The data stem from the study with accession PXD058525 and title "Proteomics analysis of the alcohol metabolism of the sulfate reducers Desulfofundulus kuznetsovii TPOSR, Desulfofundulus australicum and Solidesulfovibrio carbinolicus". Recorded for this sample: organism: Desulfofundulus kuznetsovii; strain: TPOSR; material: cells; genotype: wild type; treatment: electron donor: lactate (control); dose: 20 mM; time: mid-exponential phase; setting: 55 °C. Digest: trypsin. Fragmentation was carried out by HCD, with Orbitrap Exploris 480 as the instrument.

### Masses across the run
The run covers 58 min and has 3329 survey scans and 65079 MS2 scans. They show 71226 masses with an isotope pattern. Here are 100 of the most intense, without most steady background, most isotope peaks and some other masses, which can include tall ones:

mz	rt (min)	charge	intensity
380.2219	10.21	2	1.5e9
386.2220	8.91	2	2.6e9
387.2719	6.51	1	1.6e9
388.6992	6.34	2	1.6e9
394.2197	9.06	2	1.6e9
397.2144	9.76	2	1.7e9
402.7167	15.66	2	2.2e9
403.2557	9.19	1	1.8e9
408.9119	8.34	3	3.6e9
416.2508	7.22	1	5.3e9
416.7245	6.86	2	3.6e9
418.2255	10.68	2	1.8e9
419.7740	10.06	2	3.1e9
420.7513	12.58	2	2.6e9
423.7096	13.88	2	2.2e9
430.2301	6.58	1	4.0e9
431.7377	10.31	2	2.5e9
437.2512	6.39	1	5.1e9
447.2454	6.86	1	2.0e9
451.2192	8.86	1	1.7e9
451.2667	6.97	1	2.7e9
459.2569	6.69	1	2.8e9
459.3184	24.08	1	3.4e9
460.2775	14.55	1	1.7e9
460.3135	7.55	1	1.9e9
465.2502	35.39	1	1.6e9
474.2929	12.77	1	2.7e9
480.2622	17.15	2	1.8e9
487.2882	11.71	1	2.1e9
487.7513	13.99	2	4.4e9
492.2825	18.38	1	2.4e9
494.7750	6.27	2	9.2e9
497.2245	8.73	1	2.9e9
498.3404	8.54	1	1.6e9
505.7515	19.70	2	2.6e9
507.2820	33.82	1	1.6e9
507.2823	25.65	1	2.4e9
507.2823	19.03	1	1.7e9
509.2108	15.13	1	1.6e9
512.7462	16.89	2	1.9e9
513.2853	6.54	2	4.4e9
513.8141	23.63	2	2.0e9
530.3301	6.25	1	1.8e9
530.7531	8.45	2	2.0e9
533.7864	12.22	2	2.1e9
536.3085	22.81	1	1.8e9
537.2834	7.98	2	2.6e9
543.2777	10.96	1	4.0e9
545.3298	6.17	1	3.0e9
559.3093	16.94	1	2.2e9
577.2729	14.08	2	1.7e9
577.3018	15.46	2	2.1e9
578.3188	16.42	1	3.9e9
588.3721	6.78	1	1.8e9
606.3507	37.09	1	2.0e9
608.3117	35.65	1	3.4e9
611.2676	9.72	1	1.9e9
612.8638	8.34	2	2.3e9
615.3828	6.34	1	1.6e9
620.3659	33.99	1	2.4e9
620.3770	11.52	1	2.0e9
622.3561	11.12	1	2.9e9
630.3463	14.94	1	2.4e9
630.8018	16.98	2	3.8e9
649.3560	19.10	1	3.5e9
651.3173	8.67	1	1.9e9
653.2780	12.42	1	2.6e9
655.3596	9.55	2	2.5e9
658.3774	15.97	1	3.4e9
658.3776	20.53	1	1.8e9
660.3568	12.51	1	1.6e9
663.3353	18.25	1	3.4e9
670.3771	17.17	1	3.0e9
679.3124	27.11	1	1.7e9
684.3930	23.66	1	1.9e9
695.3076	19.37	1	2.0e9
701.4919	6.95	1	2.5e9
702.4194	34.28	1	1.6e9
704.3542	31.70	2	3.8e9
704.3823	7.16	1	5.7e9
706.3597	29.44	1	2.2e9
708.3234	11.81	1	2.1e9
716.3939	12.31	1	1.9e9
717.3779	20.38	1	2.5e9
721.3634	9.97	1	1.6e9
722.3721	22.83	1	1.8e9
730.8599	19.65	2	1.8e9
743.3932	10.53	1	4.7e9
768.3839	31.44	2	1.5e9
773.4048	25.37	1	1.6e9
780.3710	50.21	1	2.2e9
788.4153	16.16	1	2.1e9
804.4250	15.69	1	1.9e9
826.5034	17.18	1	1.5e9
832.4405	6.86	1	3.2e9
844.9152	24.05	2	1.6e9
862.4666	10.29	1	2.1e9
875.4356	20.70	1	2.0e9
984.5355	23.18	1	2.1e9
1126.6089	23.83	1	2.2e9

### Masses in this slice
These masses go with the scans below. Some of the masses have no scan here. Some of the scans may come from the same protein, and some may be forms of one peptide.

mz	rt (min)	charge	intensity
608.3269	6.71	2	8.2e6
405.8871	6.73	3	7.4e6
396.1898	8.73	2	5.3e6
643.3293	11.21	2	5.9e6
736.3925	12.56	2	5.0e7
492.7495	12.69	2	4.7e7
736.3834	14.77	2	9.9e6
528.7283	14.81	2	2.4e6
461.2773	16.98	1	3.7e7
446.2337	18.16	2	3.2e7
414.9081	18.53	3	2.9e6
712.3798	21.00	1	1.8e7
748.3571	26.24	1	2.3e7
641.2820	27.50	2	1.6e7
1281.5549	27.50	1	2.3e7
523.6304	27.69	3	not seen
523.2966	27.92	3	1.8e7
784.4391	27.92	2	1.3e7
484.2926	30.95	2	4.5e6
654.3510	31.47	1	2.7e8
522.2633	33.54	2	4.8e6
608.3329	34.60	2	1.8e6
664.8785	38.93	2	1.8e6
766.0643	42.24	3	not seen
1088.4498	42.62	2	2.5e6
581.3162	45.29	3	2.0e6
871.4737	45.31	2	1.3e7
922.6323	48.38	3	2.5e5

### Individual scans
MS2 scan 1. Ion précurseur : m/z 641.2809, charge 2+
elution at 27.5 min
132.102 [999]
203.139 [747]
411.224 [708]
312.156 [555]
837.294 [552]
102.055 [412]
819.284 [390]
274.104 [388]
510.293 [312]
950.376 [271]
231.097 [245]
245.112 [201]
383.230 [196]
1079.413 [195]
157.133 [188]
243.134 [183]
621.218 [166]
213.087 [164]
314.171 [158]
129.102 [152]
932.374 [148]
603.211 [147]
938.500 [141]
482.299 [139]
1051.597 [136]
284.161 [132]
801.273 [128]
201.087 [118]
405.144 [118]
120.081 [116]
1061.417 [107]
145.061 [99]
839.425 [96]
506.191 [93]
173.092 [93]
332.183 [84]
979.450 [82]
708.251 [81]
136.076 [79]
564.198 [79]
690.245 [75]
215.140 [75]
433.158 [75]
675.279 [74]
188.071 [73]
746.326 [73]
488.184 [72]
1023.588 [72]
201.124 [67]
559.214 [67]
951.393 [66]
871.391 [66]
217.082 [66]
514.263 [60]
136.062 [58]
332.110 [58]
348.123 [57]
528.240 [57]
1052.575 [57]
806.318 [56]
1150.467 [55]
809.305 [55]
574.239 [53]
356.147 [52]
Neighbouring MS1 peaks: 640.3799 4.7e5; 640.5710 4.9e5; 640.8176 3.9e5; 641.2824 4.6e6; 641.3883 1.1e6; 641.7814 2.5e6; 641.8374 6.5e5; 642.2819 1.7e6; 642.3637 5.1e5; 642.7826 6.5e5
Peak annotations:
Imm-E 102.055
y1 132.102
b2 145.061
int. EA-CO 173.092
int. EA 201.087
y2 203.139
int. EI-CO 215.140
int. TD 217.082
int. EI 243.134
b3 274.104
y3-H2O 314.171
int. DSE 332.110
y3 332.183
int. MTD 348.123
b4 405.144
int. TDSE 433.158
b5-H2O 488.184
b5 506.191
b6-H2O 603.211
b6 621.218
b7-H2O 690.245
b7 708.251
b8-H2O 819.284
b8 837.294
b9-H2O 932.374
b9 950.376
b10-H2O 1061.417
b10 1079.413
b11 1150.467
Leading candidate: SGEMTDSEIEAI
Posterior probability: 0.99
Next best: none
Source protein: a variant or close relative of S-adenosylmethionine synthase (metK, A0A1M6I210, Desulfofundulus thermosubterraneus)

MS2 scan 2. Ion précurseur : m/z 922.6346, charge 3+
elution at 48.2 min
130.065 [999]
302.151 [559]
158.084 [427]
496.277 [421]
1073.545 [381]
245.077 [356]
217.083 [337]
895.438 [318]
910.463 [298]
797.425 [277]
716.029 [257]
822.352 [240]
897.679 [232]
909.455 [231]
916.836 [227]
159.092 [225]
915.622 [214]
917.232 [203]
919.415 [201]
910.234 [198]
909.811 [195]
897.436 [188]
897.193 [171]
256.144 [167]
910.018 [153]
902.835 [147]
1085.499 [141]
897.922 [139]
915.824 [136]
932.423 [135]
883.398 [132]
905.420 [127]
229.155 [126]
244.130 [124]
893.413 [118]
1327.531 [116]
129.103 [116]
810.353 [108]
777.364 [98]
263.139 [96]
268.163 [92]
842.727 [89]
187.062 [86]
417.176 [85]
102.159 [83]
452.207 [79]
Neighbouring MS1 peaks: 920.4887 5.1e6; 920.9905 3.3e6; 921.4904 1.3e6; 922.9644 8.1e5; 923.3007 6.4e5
Peak annotations: no assignments
Leading candidate: no reliable match

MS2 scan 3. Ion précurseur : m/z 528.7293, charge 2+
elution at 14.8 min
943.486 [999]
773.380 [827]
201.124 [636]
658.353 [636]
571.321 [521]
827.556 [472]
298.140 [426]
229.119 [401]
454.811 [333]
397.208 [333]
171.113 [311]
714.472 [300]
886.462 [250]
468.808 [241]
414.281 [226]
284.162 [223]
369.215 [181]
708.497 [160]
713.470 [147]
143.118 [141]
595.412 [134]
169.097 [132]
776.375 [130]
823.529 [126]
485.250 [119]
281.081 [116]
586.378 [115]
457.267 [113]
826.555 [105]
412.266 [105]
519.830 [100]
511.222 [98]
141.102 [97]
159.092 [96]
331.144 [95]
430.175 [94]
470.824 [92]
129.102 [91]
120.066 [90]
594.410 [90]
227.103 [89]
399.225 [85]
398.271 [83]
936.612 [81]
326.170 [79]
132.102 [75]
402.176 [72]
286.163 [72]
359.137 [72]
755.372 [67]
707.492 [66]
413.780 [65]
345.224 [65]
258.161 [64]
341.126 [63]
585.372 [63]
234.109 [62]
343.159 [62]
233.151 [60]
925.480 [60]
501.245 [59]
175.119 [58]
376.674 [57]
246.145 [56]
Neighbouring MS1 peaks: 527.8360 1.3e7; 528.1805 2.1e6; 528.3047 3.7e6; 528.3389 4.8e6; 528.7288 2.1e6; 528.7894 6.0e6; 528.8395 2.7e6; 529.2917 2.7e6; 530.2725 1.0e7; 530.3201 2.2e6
Peak annotations: no assignments
Leading candidate: not identified

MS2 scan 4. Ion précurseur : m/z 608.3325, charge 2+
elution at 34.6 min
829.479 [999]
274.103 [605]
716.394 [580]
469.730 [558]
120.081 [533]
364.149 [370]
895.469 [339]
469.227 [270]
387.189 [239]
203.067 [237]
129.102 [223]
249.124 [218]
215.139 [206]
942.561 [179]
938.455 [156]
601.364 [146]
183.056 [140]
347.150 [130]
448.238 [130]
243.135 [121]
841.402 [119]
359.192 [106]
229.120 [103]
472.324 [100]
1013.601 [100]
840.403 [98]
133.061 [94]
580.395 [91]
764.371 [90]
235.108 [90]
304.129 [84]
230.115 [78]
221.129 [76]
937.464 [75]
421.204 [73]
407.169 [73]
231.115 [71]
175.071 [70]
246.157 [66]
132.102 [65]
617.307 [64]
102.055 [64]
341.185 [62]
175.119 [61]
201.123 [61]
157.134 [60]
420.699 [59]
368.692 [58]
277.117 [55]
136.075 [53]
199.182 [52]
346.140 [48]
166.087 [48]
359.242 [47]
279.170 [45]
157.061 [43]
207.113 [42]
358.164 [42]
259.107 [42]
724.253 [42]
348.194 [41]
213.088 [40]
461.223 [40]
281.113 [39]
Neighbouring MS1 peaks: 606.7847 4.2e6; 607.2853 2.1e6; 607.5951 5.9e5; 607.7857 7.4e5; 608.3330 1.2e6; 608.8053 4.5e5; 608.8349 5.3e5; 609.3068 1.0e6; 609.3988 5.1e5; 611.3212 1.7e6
Peak annotations:
Imm-E 102.055
a2 175.071
y1 175.119
b2 203.067
y2 246.157
b3 274.103
int. LDE 358.164
a4 359.192
y3 359.242
b4 387.189
y4 472.324
y5 601.364
y6 716.394
y7 829.479
y8 942.561
y9 1013.601
Leading candidate: SDAILDEIIAR
Posterior probability: 0.99
Next best: none
Source protein: S-adenosylmethionine synthase (metK, A0A1M6I210, Desulfofundulus thermosubterraneus)

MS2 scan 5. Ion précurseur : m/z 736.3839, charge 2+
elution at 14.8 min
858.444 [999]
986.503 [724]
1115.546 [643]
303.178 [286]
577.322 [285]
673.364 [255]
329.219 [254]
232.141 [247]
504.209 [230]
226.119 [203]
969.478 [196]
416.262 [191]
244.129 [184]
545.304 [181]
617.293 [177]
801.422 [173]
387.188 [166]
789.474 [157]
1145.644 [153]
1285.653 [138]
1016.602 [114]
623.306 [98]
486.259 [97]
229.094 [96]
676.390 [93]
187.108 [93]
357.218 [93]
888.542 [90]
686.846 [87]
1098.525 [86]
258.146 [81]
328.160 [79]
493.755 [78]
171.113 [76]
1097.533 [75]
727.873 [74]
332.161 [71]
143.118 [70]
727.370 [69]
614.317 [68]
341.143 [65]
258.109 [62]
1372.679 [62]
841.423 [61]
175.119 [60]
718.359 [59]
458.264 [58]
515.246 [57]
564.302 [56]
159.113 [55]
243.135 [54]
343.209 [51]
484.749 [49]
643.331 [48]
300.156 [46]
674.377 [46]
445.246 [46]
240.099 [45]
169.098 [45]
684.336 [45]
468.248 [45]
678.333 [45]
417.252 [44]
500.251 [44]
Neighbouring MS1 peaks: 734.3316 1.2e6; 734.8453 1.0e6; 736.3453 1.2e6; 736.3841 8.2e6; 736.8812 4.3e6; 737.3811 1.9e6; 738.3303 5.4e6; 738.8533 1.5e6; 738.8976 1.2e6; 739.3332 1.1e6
Peak annotations:
int. GL-CO 143.118
a2 159.113
b2-H2O 169.098
int. GL 171.113
y1 175.119
b2 187.108
b3-H2O 226.119
y2 232.141
int. EQ-H2O 240.099
int. LE 243.135
b3 244.129
int. EQ 258.109
int. SGL 258.146
int. GLE 300.156
y3 303.178
a4 329.219
b4 357.218
int. SGLE 387.188
y4 416.262
a5 458.264
b5-H2O 468.248
y9-H2O++ 484.749
b5 486.259
y9++ 493.755
y5 545.304
b6 614.317
y12++ 643.331
y6 673.364
y13-NH3++ 678.333
y13++ 686.846
precursor-H2O++ 727.370
precursor-NH3++ 727.873
y7 801.422
y8-NH3 841.423
y8 858.444
y9-NH3 969.478
y9 986.503
y10-H2O 1097.533
y10-NH3 1098.525
y10 1115.546
y12 1285.653
y13 1372.679
Leading candidate: VSGLEQGQQELAGR
Posterior probability: 0.99
Next best: none
Source protein: Uncharacterized protein (SAMN02745218_00964, A0A1M4X2Z2, Desulfofundulus australicus)

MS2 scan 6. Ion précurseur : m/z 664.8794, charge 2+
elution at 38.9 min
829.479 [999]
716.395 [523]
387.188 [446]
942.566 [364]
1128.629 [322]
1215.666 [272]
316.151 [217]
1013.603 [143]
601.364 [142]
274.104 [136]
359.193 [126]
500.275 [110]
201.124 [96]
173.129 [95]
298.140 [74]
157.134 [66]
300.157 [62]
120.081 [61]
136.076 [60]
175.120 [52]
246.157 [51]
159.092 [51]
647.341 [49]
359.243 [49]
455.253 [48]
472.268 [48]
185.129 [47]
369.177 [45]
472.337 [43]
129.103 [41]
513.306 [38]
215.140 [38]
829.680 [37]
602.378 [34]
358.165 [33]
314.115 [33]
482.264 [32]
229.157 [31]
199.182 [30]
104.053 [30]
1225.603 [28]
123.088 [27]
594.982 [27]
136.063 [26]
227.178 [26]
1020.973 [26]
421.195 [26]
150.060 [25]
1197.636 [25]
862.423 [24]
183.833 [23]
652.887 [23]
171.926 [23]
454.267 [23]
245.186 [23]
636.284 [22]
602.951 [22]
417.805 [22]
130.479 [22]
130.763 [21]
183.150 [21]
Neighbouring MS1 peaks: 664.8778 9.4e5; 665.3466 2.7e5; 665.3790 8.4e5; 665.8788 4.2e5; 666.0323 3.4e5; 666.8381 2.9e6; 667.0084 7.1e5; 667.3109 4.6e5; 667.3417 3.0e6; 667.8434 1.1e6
Against scan 4, the neutral mass is about 113.09 Da heavier. The peaks in common include that scan's y1, y2, y3, y5, y6, y7, y8 and y9. Shifted by that mass: scan 4's b2 to 316.151 (b3 here), b3 to 387.188 (b4 here), b4 to 500.275 (b5 here).
Peak annotations:
int. AI-CO 157.134
a2 173.129
y1 175.120
int. AI 185.129
int. IL-CO 199.182
b2 201.124
int. IL 227.178
y2 246.157
int. SDA 274.104
b3-H2O 298.140
int. DAI 300.157
b3 316.151
int. LDE 358.165
a4 359.193
y3 359.243
b4-H2O 369.177
b4 387.188
b5-H2O 482.264
b5 500.275
y5 601.364
y6 716.395
y7 829.479
y8 942.566
y9 1013.603
y10 1128.629
y11 1215.666
Leading candidate: ISDAILDEIIAR
Posterior probability: 0.99
Next best: none
Source protein: S-adenosylmethionine synthase (metK, A0A1M6I210, Desulfofundulus thermosubterraneus)

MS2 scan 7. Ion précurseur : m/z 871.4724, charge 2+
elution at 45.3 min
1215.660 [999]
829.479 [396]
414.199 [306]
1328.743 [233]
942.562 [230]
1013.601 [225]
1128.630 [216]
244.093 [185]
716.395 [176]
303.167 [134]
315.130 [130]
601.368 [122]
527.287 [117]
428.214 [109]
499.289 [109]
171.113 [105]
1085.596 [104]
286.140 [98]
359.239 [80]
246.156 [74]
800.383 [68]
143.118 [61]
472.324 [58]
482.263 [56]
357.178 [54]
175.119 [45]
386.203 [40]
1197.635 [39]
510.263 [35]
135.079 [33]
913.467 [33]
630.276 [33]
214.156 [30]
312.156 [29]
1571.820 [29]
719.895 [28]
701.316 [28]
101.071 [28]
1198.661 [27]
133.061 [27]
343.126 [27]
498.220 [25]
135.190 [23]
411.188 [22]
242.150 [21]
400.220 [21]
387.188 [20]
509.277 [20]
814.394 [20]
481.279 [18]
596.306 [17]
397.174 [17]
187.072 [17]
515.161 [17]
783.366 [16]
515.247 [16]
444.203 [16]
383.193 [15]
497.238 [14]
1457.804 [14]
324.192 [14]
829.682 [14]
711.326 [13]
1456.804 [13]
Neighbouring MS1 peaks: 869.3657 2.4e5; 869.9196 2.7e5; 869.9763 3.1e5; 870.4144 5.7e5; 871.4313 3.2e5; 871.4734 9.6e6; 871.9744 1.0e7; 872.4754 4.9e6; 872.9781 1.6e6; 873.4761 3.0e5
Compared with scan 6, the neutral mass is about 413.19 Da heavier. Recurring here: scan 6's y3, y5, y6, y7, y8, y9, y10 and y11. Moved by the same mass: that scan's b4 to 800.383 (b8 here), b5 to 913.467 (b9 here).
Peak annotations:
Imm-Q 101.071
a2 143.118
b2 171.113
y1 175.119
int. AD 187.072
int. QI-CO 214.156
int. QI 242.150
int. DQ 244.093
y2 246.156
b3 286.140
int. ADQ 315.130
int. DQI 357.178
y3 359.239
a4 386.203
int. ISDA 387.188
b4-NH3 397.174
b4 414.199
int. ADQI 428.214
y4 472.324
a5 499.289
b5-H2O 509.277
b5 527.287
b6-H2O 596.306
y5 601.368
b7-H2O 711.326
y6 716.395
y13-H2O++ 719.895
b8 800.383
y7 829.479
b9 913.467
y8 942.562
y9 1013.601
y10 1128.630
y11 1215.660
y12 1328.743
y13 1456.804
y13 13C 1457.804
y14 1571.820
Leading candidate: VADQISDAILDEIIAR
Posterior probability: 0.99
Next best: none
Source protein: S-adenosylmethionine synthase (metK, A0A1M6I210, Desulfofundulus thermosubterraneus)

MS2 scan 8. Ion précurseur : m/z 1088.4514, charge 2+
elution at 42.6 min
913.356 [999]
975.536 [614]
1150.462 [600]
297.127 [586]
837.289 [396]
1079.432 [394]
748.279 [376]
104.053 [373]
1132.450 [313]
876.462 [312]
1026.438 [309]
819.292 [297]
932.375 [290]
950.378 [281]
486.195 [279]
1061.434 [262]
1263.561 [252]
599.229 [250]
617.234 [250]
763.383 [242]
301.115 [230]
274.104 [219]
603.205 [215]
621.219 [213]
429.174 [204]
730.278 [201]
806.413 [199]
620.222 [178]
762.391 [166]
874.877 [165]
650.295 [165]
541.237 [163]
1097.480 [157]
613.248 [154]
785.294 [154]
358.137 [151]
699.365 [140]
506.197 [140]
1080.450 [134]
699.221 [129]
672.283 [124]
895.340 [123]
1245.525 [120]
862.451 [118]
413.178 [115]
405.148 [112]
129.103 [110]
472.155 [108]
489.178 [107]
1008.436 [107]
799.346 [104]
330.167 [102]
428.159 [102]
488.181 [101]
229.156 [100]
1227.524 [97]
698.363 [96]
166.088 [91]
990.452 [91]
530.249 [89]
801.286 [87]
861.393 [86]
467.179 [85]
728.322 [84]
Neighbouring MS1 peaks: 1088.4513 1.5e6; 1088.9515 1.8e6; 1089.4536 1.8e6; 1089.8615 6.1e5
Relative to scan 1, the neutral mass is about 894.34 Da heavier. Recurring here: scan 1's b3, b4, b5, b6, b8, b9, b10 and b11. Moved by the same mass: that scan's y1 to 1026.438 (y10 here), y2 to 1097.480 (y11 here).
Peak annotations:
Imm-M 104.053
y1 166.088
b3 274.104
y2 297.127
int. GDQ 301.115
int. SEI 330.167
int. GDQG 358.137
b4 405.148
y4-H2O 467.179
b5-H2O 488.181
b5 506.197
b6-H2O 603.205
y5 613.248
b6 621.219
y7 785.294
b8-H2O 819.292
b8 837.289
y9-H2O 895.340
y9 913.356
b9-H2O 932.375
b9 950.378
y10-H2O 1008.436
y10 1026.438
b10 1079.432
y11-NH3 1080.450
y11 1097.480
b11-H2O 1132.450
b11 1150.462
b12-H2O 1245.525
b12 1263.561
Leading candidate: SGEMTDSEIEAIGAGDQGMMF
Posterior probability: 0.99
Next best: none
Source protein: a variant or close relative of S-adenosylmethionine synthase (metK, A0A1M6I210, Desulfofundulus thermosubterraneus)

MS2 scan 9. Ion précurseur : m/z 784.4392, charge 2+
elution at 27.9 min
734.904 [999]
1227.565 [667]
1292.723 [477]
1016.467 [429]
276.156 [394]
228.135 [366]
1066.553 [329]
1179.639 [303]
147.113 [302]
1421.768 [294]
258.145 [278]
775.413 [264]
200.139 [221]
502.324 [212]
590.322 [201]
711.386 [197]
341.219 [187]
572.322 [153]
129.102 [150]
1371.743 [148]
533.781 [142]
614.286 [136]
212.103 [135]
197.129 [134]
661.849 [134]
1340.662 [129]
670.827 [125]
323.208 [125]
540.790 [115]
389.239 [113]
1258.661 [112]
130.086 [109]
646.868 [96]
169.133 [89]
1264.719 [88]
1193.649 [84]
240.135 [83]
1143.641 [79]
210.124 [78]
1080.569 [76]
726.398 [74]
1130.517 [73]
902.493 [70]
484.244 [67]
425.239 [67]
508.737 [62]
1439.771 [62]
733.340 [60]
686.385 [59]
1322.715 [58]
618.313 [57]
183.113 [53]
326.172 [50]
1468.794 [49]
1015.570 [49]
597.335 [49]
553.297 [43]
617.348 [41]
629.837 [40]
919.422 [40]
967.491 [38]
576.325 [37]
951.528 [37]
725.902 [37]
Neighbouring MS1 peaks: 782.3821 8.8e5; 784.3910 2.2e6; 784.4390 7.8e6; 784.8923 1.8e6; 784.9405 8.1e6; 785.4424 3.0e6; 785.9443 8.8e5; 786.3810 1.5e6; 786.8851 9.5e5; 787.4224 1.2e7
Peak annotations:
y1-H2O 129.102
y1-NH3 130.086
y1 147.113
a2 169.133
b2 197.129
y2-H2O 258.145
y2 276.156
int. PLD 326.172
y3 389.239
b4 425.239
y4 502.324
b9++ 533.781
b5 553.297
y9++ 572.322
b10++ 590.322
y5 617.348
y10++ 629.837
b11++ 646.868
b12++ 711.386
y12-H2O++ 725.902
y12-NH3++ 726.398
y12++ 734.904
y7 902.493
b8 951.528
y8 1015.570
b9 1066.553
y9 1143.641
b10 1179.639
y10 1258.661
a11 1264.719
b11 1292.723
y11 1371.743
b12 1421.768
y12 1468.794
Leading candidate: VPLDQIREDLIEK
Posterior probability: 0.99
Next best: none
Source protein: S-adenosylmethionine synthase (metK, A0A1M6I210, Desulfofundulus thermosubterraneus)

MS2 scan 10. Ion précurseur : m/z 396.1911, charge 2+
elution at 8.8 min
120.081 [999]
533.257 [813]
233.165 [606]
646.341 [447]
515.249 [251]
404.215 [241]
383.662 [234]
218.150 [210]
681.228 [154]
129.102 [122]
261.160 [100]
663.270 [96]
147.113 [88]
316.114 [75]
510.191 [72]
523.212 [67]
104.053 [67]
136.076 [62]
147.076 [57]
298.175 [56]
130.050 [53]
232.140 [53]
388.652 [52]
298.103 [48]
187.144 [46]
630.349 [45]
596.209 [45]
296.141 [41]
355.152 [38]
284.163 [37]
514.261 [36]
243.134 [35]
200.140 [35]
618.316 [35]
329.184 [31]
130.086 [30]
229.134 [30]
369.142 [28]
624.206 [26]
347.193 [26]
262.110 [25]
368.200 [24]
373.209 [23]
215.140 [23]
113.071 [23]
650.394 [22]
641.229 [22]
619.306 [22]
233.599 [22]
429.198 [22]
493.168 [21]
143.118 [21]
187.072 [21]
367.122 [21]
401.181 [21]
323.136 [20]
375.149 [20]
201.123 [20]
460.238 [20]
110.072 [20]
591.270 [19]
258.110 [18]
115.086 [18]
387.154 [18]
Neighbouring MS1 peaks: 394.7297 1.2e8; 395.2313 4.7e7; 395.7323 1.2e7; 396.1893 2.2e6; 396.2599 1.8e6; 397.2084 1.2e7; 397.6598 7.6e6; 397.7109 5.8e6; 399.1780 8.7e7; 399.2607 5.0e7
Peak annotations: no assignments
Leading candidate: unidentified

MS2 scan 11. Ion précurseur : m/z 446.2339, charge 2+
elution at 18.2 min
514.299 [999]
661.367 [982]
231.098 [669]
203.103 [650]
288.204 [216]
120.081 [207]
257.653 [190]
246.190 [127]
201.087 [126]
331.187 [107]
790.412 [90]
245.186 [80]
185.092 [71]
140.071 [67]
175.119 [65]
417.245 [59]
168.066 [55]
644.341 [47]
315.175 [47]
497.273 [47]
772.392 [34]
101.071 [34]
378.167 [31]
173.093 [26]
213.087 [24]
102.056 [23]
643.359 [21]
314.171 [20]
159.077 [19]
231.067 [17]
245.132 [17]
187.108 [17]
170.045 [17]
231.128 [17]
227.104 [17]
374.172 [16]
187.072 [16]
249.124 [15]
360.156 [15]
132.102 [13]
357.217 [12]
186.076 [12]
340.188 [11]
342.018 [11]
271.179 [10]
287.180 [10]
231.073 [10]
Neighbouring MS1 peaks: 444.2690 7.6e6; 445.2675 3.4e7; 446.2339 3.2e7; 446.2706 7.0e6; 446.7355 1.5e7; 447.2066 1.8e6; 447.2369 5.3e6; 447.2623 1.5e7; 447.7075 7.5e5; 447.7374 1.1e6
Peak annotations:
Imm-E 102.056
Imm-F 120.081
y1 175.119
a2 203.103
b2-H2O 213.087
int. PE 227.104
b2 231.098
y4++ 257.653
y2-NH3 271.179
y2 288.204
y5++ 331.187
int. PEI 340.188
b3-H2O 360.156
int. EFP 374.172
b3 378.167
y3 417.245
y4-NH3 497.273
y4 514.299
y5-H2O 643.359
y5-NH3 644.341
y5 661.367
y6 790.412
Leading candidate: TEFPEIR
Posterior probability: 0.99
Next best: none
Source protein: Sporulation and spore germination (SAMN02745219_00372, A0A1M6BBS1, Desulfofundulus thermosubterraneus)

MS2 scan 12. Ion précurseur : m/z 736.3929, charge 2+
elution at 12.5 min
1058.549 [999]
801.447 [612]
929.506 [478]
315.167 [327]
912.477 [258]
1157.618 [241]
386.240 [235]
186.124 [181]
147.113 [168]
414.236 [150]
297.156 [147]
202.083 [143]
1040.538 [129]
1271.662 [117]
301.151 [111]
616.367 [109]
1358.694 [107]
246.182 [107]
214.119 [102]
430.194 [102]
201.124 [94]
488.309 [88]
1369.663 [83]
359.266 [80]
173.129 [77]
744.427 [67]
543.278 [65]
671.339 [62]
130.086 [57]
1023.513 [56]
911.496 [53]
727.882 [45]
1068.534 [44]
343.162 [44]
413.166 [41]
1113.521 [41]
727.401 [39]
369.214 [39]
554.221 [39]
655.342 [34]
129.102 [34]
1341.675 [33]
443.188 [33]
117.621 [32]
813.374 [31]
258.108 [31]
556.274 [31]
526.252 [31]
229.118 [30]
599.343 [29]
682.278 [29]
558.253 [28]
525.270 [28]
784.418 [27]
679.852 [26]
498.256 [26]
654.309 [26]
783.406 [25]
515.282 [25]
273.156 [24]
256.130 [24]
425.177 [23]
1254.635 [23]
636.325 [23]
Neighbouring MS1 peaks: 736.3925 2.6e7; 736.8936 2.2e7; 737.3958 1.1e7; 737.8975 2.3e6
Peak annotations:
y1-H2O 129.102
y1-NH3 130.086
y1 147.113
a2 173.129
int. NV-CO 186.124
b2 201.124
int. SN 202.083
int. NV 214.119
int. VE 229.118
y2 246.182
int. EQ 258.108
b3-H2O 297.156
int. SNV 301.151
b3 315.167
int. NVE 343.162
y3 359.266
a4 386.240
b4 414.236
int. SNVE 430.194
int. EQGQ 443.188
y4 488.309
a5 515.282
b5-H2O 525.270
b5-NH3 526.252
b5 543.278
y5-NH3 599.343
y5 616.367
b6-NH3 654.309
b6 671.339
y12++ 679.852
y6-NH3 727.401
precursor-NH3++ 727.882
y6 744.427
y7-NH3 784.418
y7 801.447
y8-H2O 911.496
y8-NH3 912.477
y8 929.506
y9-H2O 1040.538
y9 1058.549
b10 1113.521
y10 1157.618
y11-NH3 1254.635
y11 1271.662
y12-NH3 1341.675
y12 1358.694
Leading candidate: ISNVEQGQQELVK
Posterior probability: 0.99
Next best: none
Source protein: Uncharacterized protein (SAMN02745218_00964, A0A1M4X2Z2, Desulfofundulus australicus)

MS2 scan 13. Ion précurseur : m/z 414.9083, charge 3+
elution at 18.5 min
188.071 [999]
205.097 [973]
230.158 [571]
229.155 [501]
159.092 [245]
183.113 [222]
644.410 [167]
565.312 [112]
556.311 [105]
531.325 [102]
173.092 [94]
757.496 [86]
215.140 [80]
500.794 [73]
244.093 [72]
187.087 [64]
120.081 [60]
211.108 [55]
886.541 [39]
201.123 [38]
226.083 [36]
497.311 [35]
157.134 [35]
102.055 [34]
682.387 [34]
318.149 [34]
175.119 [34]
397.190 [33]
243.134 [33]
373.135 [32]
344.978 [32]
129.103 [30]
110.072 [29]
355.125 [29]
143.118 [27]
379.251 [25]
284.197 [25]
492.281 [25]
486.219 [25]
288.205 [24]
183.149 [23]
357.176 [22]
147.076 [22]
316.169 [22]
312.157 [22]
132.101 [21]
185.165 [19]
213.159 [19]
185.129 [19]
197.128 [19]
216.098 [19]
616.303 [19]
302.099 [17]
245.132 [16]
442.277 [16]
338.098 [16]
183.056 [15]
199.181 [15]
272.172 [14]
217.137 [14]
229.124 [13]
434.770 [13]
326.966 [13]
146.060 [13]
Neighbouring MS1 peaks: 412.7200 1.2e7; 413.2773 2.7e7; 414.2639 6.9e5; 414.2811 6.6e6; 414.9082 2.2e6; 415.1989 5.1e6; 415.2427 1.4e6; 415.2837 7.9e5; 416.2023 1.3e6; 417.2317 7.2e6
Peak annotations:
Imm-E 102.055
y1 175.119
a2 215.140
b2 243.134
y2 288.205
b3 357.176
y6++ 379.251
y7-H2O++ 434.770
b4 486.219
y8-NH3++ 492.281
y8++ 500.794
y4 531.325
y9-H2O++ 556.311
y9++ 565.312
y5 644.410
y6 757.496
y7 886.541
Leading candidate: IENEIIDKIR
Posterior probability: 0.99
Next best: none
Source protein: Uncharacterized protein (SAMN02745218_00964, A0A1M4X2Z2, Desulfofundulus australicus)

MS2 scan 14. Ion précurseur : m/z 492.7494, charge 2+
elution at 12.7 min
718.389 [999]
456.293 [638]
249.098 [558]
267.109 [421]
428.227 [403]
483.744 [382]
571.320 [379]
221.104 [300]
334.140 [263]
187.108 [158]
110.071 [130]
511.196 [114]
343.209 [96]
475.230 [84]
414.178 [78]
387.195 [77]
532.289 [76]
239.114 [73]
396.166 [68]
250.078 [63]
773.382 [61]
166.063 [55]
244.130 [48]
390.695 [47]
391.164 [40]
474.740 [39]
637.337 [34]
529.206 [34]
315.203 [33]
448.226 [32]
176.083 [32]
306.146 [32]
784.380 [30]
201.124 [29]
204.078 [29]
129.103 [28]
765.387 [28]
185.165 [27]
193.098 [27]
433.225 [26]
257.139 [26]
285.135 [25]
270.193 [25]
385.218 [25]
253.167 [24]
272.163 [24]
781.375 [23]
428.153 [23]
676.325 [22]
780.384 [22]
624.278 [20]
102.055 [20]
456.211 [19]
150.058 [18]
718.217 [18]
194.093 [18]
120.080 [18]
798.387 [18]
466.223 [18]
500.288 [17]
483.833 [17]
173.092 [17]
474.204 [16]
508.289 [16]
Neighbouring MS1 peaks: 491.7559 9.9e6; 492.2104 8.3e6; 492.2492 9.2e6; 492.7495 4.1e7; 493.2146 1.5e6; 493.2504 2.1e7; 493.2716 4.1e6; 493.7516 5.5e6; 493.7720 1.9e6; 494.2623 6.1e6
Peak annotations:
a1 102.055
Imm-H 110.071
Imm-F 120.080
y2 187.108
a2 239.114
b2-H2O 249.098
int. HF-CO 257.139
b2 267.109
int. LR 270.193
int. HF 285.135
y3 343.209
int. DLR 385.218
b6-H2O++ 390.695
b3-H2O 396.166
b3 414.178
y7++ 428.227
b7++ 448.226
y4 456.293
precursor-H2O++ 483.744
b4-H2O 511.196
b4 529.206
int. FDLR 532.289
y5 571.320
b5-H2O 624.278
y6 718.389
b6-H2O 780.384
b6 798.387
Leading candidate: EHFDLRPA
Posterior probability: 0.99
Next best: none
Source protein: S-adenosylmethionine synthase (metK, A0A1M6I210, Desulfofundulus thermosubterraneus)

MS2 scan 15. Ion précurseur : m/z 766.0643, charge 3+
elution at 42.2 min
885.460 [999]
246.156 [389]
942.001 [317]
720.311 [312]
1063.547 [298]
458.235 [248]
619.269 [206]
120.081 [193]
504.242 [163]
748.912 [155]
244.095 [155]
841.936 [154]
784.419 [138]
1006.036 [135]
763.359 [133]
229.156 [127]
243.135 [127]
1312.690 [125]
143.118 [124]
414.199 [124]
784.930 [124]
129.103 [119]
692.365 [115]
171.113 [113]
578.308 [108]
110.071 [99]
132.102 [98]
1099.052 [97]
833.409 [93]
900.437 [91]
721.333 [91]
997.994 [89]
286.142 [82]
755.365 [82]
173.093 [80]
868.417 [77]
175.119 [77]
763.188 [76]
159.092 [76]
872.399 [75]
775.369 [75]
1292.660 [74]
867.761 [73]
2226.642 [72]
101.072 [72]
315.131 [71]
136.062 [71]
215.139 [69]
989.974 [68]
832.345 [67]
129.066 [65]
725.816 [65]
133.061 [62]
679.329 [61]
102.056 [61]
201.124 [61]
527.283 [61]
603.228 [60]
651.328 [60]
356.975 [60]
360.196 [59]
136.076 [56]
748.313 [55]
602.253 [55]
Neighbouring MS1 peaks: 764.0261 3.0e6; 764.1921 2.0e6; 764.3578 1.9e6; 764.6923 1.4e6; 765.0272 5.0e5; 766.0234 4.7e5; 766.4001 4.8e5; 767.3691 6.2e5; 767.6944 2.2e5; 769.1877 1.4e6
Relative to scan 7, the neutral mass is about 554.24 Da heavier. Shared peaks include that scan's b2, b3, b4, b5, y1 and y2.
Peak annotations:
Imm-Q 101.072
Imm-E 102.056
a2 143.118
b2 171.113
y1 175.119
int. IS 201.124
int. EI-CO 215.139
int. EI 243.135
int. DQ 244.095
y2 246.156
b3 286.142
int. ADQ 315.131
b4 414.199
y4 458.235
b5 527.283
y10++ 578.308
y12++ 692.365
y13++ 748.912
y14++ 784.419
y15-NH3++ 833.409
y15++ 841.936
y16++ 885.460
y17++ 942.001
y18++ 1006.036
y19++ 1063.547
y20++ 1099.052
Leading candidate: VADQISDAILDEIIARDPDAR
Posterior probability: 0.99
Next best: none
Source protein: S-adenosylmethionine synthase (metK, A0A1M6I210, Desulfofundulus thermosubterraneus)

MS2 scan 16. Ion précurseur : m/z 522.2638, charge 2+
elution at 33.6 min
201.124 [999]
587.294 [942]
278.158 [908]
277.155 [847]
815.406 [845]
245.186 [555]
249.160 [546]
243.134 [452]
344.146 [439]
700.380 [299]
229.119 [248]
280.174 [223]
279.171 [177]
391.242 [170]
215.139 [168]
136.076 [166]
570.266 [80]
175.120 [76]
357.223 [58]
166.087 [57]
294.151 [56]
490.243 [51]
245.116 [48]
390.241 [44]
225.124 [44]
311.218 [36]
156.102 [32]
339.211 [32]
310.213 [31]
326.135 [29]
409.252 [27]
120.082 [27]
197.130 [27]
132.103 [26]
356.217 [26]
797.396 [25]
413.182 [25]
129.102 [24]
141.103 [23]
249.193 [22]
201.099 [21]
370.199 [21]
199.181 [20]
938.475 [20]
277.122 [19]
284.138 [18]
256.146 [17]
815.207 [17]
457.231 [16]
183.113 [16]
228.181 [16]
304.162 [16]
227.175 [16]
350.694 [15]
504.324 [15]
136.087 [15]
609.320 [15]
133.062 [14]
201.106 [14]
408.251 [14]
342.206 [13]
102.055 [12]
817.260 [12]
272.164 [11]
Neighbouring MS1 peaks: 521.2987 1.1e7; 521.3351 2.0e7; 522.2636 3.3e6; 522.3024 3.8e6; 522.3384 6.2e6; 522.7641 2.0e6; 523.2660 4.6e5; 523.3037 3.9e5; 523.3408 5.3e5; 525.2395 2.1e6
Peak annotations:
Imm-E 102.055
y1 175.120
a2 201.124
b2 229.119
int. PW-CO 256.146
int. PW 284.138
y4++ 294.151
y2 304.162
b3-H2O 326.135
int. IDL 342.206
b3 344.146
y5++ 350.694
int. PWE 413.182
b4 457.231
y3 490.243
y4-NH3 570.266
y4 587.294
y5 700.380
y6-H2O 797.396
y6 815.406
Leading candidate: DIDLPWER
Posterior probability: 0.99
Next best: none
Source protein: S-adenosylmethionine synthase (metK, A0A1M6I210, Desulfofundulus thermosubterraneus)

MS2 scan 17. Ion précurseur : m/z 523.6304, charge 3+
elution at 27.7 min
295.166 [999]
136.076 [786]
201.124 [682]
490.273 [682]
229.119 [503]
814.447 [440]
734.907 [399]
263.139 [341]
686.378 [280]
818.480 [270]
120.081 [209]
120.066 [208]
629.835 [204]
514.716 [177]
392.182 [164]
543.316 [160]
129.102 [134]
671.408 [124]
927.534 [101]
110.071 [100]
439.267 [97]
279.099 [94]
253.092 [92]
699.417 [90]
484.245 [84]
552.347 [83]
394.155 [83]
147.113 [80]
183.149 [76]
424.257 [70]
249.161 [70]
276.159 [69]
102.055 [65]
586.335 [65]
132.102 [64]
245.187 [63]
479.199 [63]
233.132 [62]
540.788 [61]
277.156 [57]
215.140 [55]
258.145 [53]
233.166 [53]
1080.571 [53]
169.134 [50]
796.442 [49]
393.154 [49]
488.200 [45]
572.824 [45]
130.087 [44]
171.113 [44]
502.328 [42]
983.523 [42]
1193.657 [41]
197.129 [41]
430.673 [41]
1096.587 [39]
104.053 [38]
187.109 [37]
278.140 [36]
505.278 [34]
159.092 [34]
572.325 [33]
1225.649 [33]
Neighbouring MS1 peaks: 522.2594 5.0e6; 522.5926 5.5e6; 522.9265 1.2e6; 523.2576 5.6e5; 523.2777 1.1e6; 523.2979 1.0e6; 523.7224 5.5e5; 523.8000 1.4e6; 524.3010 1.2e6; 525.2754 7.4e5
Peak annotations:
Imm-E 102.055
y1-H2O 129.102
y1-NH3 130.087
y1 147.113
a2 169.134
b2 197.129
y2-H2O 258.145
y2 276.159
y12+++ 490.273
y4 502.328
y9++ 572.325
y9++ 13C 572.824
y10++ 629.835
y11++ 686.378
y12++ 734.907
Leading candidate: VPLDQIREDLIEK picked at isotope +1
Posterior probability: 0.90
Next best: none
Source protein: S-adenosylmethionine synthase (metK, A0A1M6I210, Desulfofundulus thermosubterraneus)

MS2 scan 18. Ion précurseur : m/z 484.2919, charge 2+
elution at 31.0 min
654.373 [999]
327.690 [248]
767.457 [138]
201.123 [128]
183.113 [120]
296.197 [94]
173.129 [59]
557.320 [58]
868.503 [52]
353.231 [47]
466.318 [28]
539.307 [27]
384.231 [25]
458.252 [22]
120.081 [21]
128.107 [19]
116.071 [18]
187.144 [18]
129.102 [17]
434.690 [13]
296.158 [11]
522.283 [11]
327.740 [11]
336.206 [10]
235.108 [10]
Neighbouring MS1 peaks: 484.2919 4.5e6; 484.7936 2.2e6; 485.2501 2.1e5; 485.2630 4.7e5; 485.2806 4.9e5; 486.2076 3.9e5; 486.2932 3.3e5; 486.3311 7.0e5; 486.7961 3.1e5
Peak annotations:
y1 116.071
a2 173.129
b2-H2O 183.113
b2 201.123
b3-H2O 296.197
y5++ 327.690
int. PVR 353.231
y6++ 384.231
y3 458.252
y4-H2O 539.307
y4 557.320
y5 654.373
y6 767.457
y7 868.503
Leading candidate: VTIPVRWP
Posterior probability: 0.99
Next best: none
Source protein: Sporulation and spore germination (SAMN02745219_00372, A0A1M6BBS1, Desulfofundulus thermosubterraneus)

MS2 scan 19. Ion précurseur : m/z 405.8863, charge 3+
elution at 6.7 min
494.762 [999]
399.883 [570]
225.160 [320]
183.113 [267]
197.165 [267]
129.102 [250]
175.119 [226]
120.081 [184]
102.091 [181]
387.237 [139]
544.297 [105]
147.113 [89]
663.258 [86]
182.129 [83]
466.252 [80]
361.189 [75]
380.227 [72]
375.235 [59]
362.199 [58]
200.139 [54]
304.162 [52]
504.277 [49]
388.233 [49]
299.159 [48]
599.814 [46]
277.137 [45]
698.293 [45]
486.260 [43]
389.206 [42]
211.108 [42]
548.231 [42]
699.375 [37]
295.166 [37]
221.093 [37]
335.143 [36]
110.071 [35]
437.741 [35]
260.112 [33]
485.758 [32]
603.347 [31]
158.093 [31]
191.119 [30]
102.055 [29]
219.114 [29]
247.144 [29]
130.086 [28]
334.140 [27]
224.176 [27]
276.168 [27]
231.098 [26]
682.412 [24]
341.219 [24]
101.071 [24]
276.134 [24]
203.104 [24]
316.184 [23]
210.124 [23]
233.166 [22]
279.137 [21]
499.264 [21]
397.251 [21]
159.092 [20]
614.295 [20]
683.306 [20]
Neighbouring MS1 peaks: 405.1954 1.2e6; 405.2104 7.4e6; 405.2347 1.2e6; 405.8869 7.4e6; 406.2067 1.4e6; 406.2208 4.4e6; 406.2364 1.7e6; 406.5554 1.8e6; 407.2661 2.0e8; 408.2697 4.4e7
Peak annotations:
a1 101.071
Imm-E 102.055
y1-NH3 158.093
y1 175.119
a2 200.139
b2-H2O 210.124
b2-NH3 211.108
y2 276.168
y3 375.235
y6++ 380.227
precursor-H2O+++ 399.883
y7++ 437.741
y8++ 466.252
y9-H2O++ 485.758
y9++ 494.762
y4 504.277
y10++ 544.297
y5 603.347
Leading candidate: QVGGDRVEVTR
Posterior probability: 0.99
Next best: none
Source protein: Zinc transport system substrate-binding protein (SAMN02745219_02043, A0A1M6HM04, Desulfofundulus thermosubterraneus)

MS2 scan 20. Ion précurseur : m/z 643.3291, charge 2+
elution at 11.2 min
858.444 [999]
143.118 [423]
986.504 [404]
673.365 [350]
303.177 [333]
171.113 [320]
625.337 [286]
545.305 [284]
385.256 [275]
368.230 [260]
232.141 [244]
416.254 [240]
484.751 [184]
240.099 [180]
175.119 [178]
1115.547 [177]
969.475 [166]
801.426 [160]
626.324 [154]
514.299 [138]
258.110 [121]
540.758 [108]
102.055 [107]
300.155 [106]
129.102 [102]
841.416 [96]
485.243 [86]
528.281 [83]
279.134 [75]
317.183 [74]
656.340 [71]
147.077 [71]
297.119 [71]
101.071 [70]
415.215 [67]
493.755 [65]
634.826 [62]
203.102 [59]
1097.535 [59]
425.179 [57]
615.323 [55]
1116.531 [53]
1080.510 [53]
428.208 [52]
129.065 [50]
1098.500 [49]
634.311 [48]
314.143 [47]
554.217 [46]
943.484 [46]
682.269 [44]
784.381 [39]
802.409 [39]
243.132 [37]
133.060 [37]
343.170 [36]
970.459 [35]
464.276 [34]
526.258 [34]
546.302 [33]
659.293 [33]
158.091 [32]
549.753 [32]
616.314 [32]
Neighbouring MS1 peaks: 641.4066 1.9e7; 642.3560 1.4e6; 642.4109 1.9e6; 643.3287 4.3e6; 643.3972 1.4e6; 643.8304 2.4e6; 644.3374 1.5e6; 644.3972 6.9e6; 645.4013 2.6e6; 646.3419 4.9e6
Relative to scan 5, the neutral mass is about 186.11 Da lighter. Shared peaks include scan 5's y3, y5, y6, y7, y8, y9, y9++ and y10. Shifted by that mass: that scan's b4 to 171.113 (b2 here), b5 to 300.155 (b3 here).
Peak annotations:
Imm-Q 101.071
Imm-E 102.055
int. AG 129.065
a2 143.118
y1-NH3 158.091
b2 171.113
y1 175.119
y2 232.141
int. EQ-H2O 240.099
int. LE 243.132
int. EQ 258.110
b3 300.155
y3 303.177
y9-H2O++ 484.751
y9++ 493.755
y5-NH3 528.281
y5 545.305
y6-NH3 656.340
y6 673.365
y7 801.426
y8-NH3 841.416
y8 858.444
y9-NH3 969.475
y9 986.504
y10-H2O 1097.535
y10 1115.547
Leading candidate: GLEQGQQELAGR
Posterior probability: 0.99
Next best: none
Source protein: Uncharacterized protein (SAMN02745218_00964, A0A1M4X2Z2, Desulfofundulus australicus)

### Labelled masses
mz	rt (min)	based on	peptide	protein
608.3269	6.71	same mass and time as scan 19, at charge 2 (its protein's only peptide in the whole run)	QVGGDRVEVTR	Zinc transport system substrate-binding protein (A0A1M6HM04) (rests on one peptide)
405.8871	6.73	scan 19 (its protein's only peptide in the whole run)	QVGGDRVEVTR	Zinc transport system substrate-binding protein (A0A1M6HM04) (rests on one peptide)
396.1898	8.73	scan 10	no label	-
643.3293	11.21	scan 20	GLEQGQQELAGR	Uncharacterized protein (A0A1M4X2Z2)
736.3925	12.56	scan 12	ISNVEQGQQELVK	Uncharacterized protein (A0A1M4X2Z2)
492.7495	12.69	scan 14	EHFDLRPA	metK
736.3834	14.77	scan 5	VSGLEQGQQELAGR	Uncharacterized protein (A0A1M4X2Z2)
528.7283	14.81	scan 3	no label	-
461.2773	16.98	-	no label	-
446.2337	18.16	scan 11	TEFPEIR	Sporulation and spore germination (A0A1M6BBS1)
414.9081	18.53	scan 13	IENEIIDKIR	Uncharacterized protein (A0A1M4X2Z2)
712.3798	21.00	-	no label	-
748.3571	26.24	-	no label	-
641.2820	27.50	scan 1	SGEMTDSEIEAI	a variant or close relative of metK
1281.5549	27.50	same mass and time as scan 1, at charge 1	SGEMTDSEIEAI	a variant or close relative of metK
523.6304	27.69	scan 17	VPLDQIREDLIEK picked at isotope +1	metK
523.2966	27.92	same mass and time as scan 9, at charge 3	VPLDQIREDLIEK	metK
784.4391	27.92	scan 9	VPLDQIREDLIEK	metK
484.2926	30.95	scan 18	VTIPVRWP	Sporulation and spore germination (A0A1M6BBS1)
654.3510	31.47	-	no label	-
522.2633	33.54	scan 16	DIDLPWER	metK
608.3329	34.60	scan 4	SDAILDEIIAR	metK
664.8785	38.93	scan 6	ISDAILDEIIAR	metK
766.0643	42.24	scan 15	VADQISDAILDEIIARDPDAR	metK
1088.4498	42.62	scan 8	SGEMTDSEIEAIGAGDQGMMF	a variant or close relative of metK
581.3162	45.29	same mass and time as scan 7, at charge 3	VADQISDAILDEIIAR	metK
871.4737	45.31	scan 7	VADQISDAILDEIIAR	metK
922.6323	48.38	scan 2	no label	-

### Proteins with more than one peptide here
- Scans 1, 4, 6, 7, 8, 9, 14, 15, 16 and 17: 9 peptides of S-adenosylmethionine synthase (metK, A0A1M6I210, Desulfofundulus thermosubterraneus) or of its close relatives.
- Scans 5, 12, 13 and 20: 4 peptides of Uncharacterized protein (SAMN02745218_00964, A0A1M4X2Z2, Desulfofundulus australicus). These scans cover residues 55-67, 69-82 and 90-99 of its 157 residues.
- Scans 11 and 18: 2 peptides of Sporulation and spore germination (SAMN02745219_00372, A0A1M6BBS1, Desulfofundulus thermosubterraneus). These scans cover residues 140-146 and 275-282 of its 282 residues.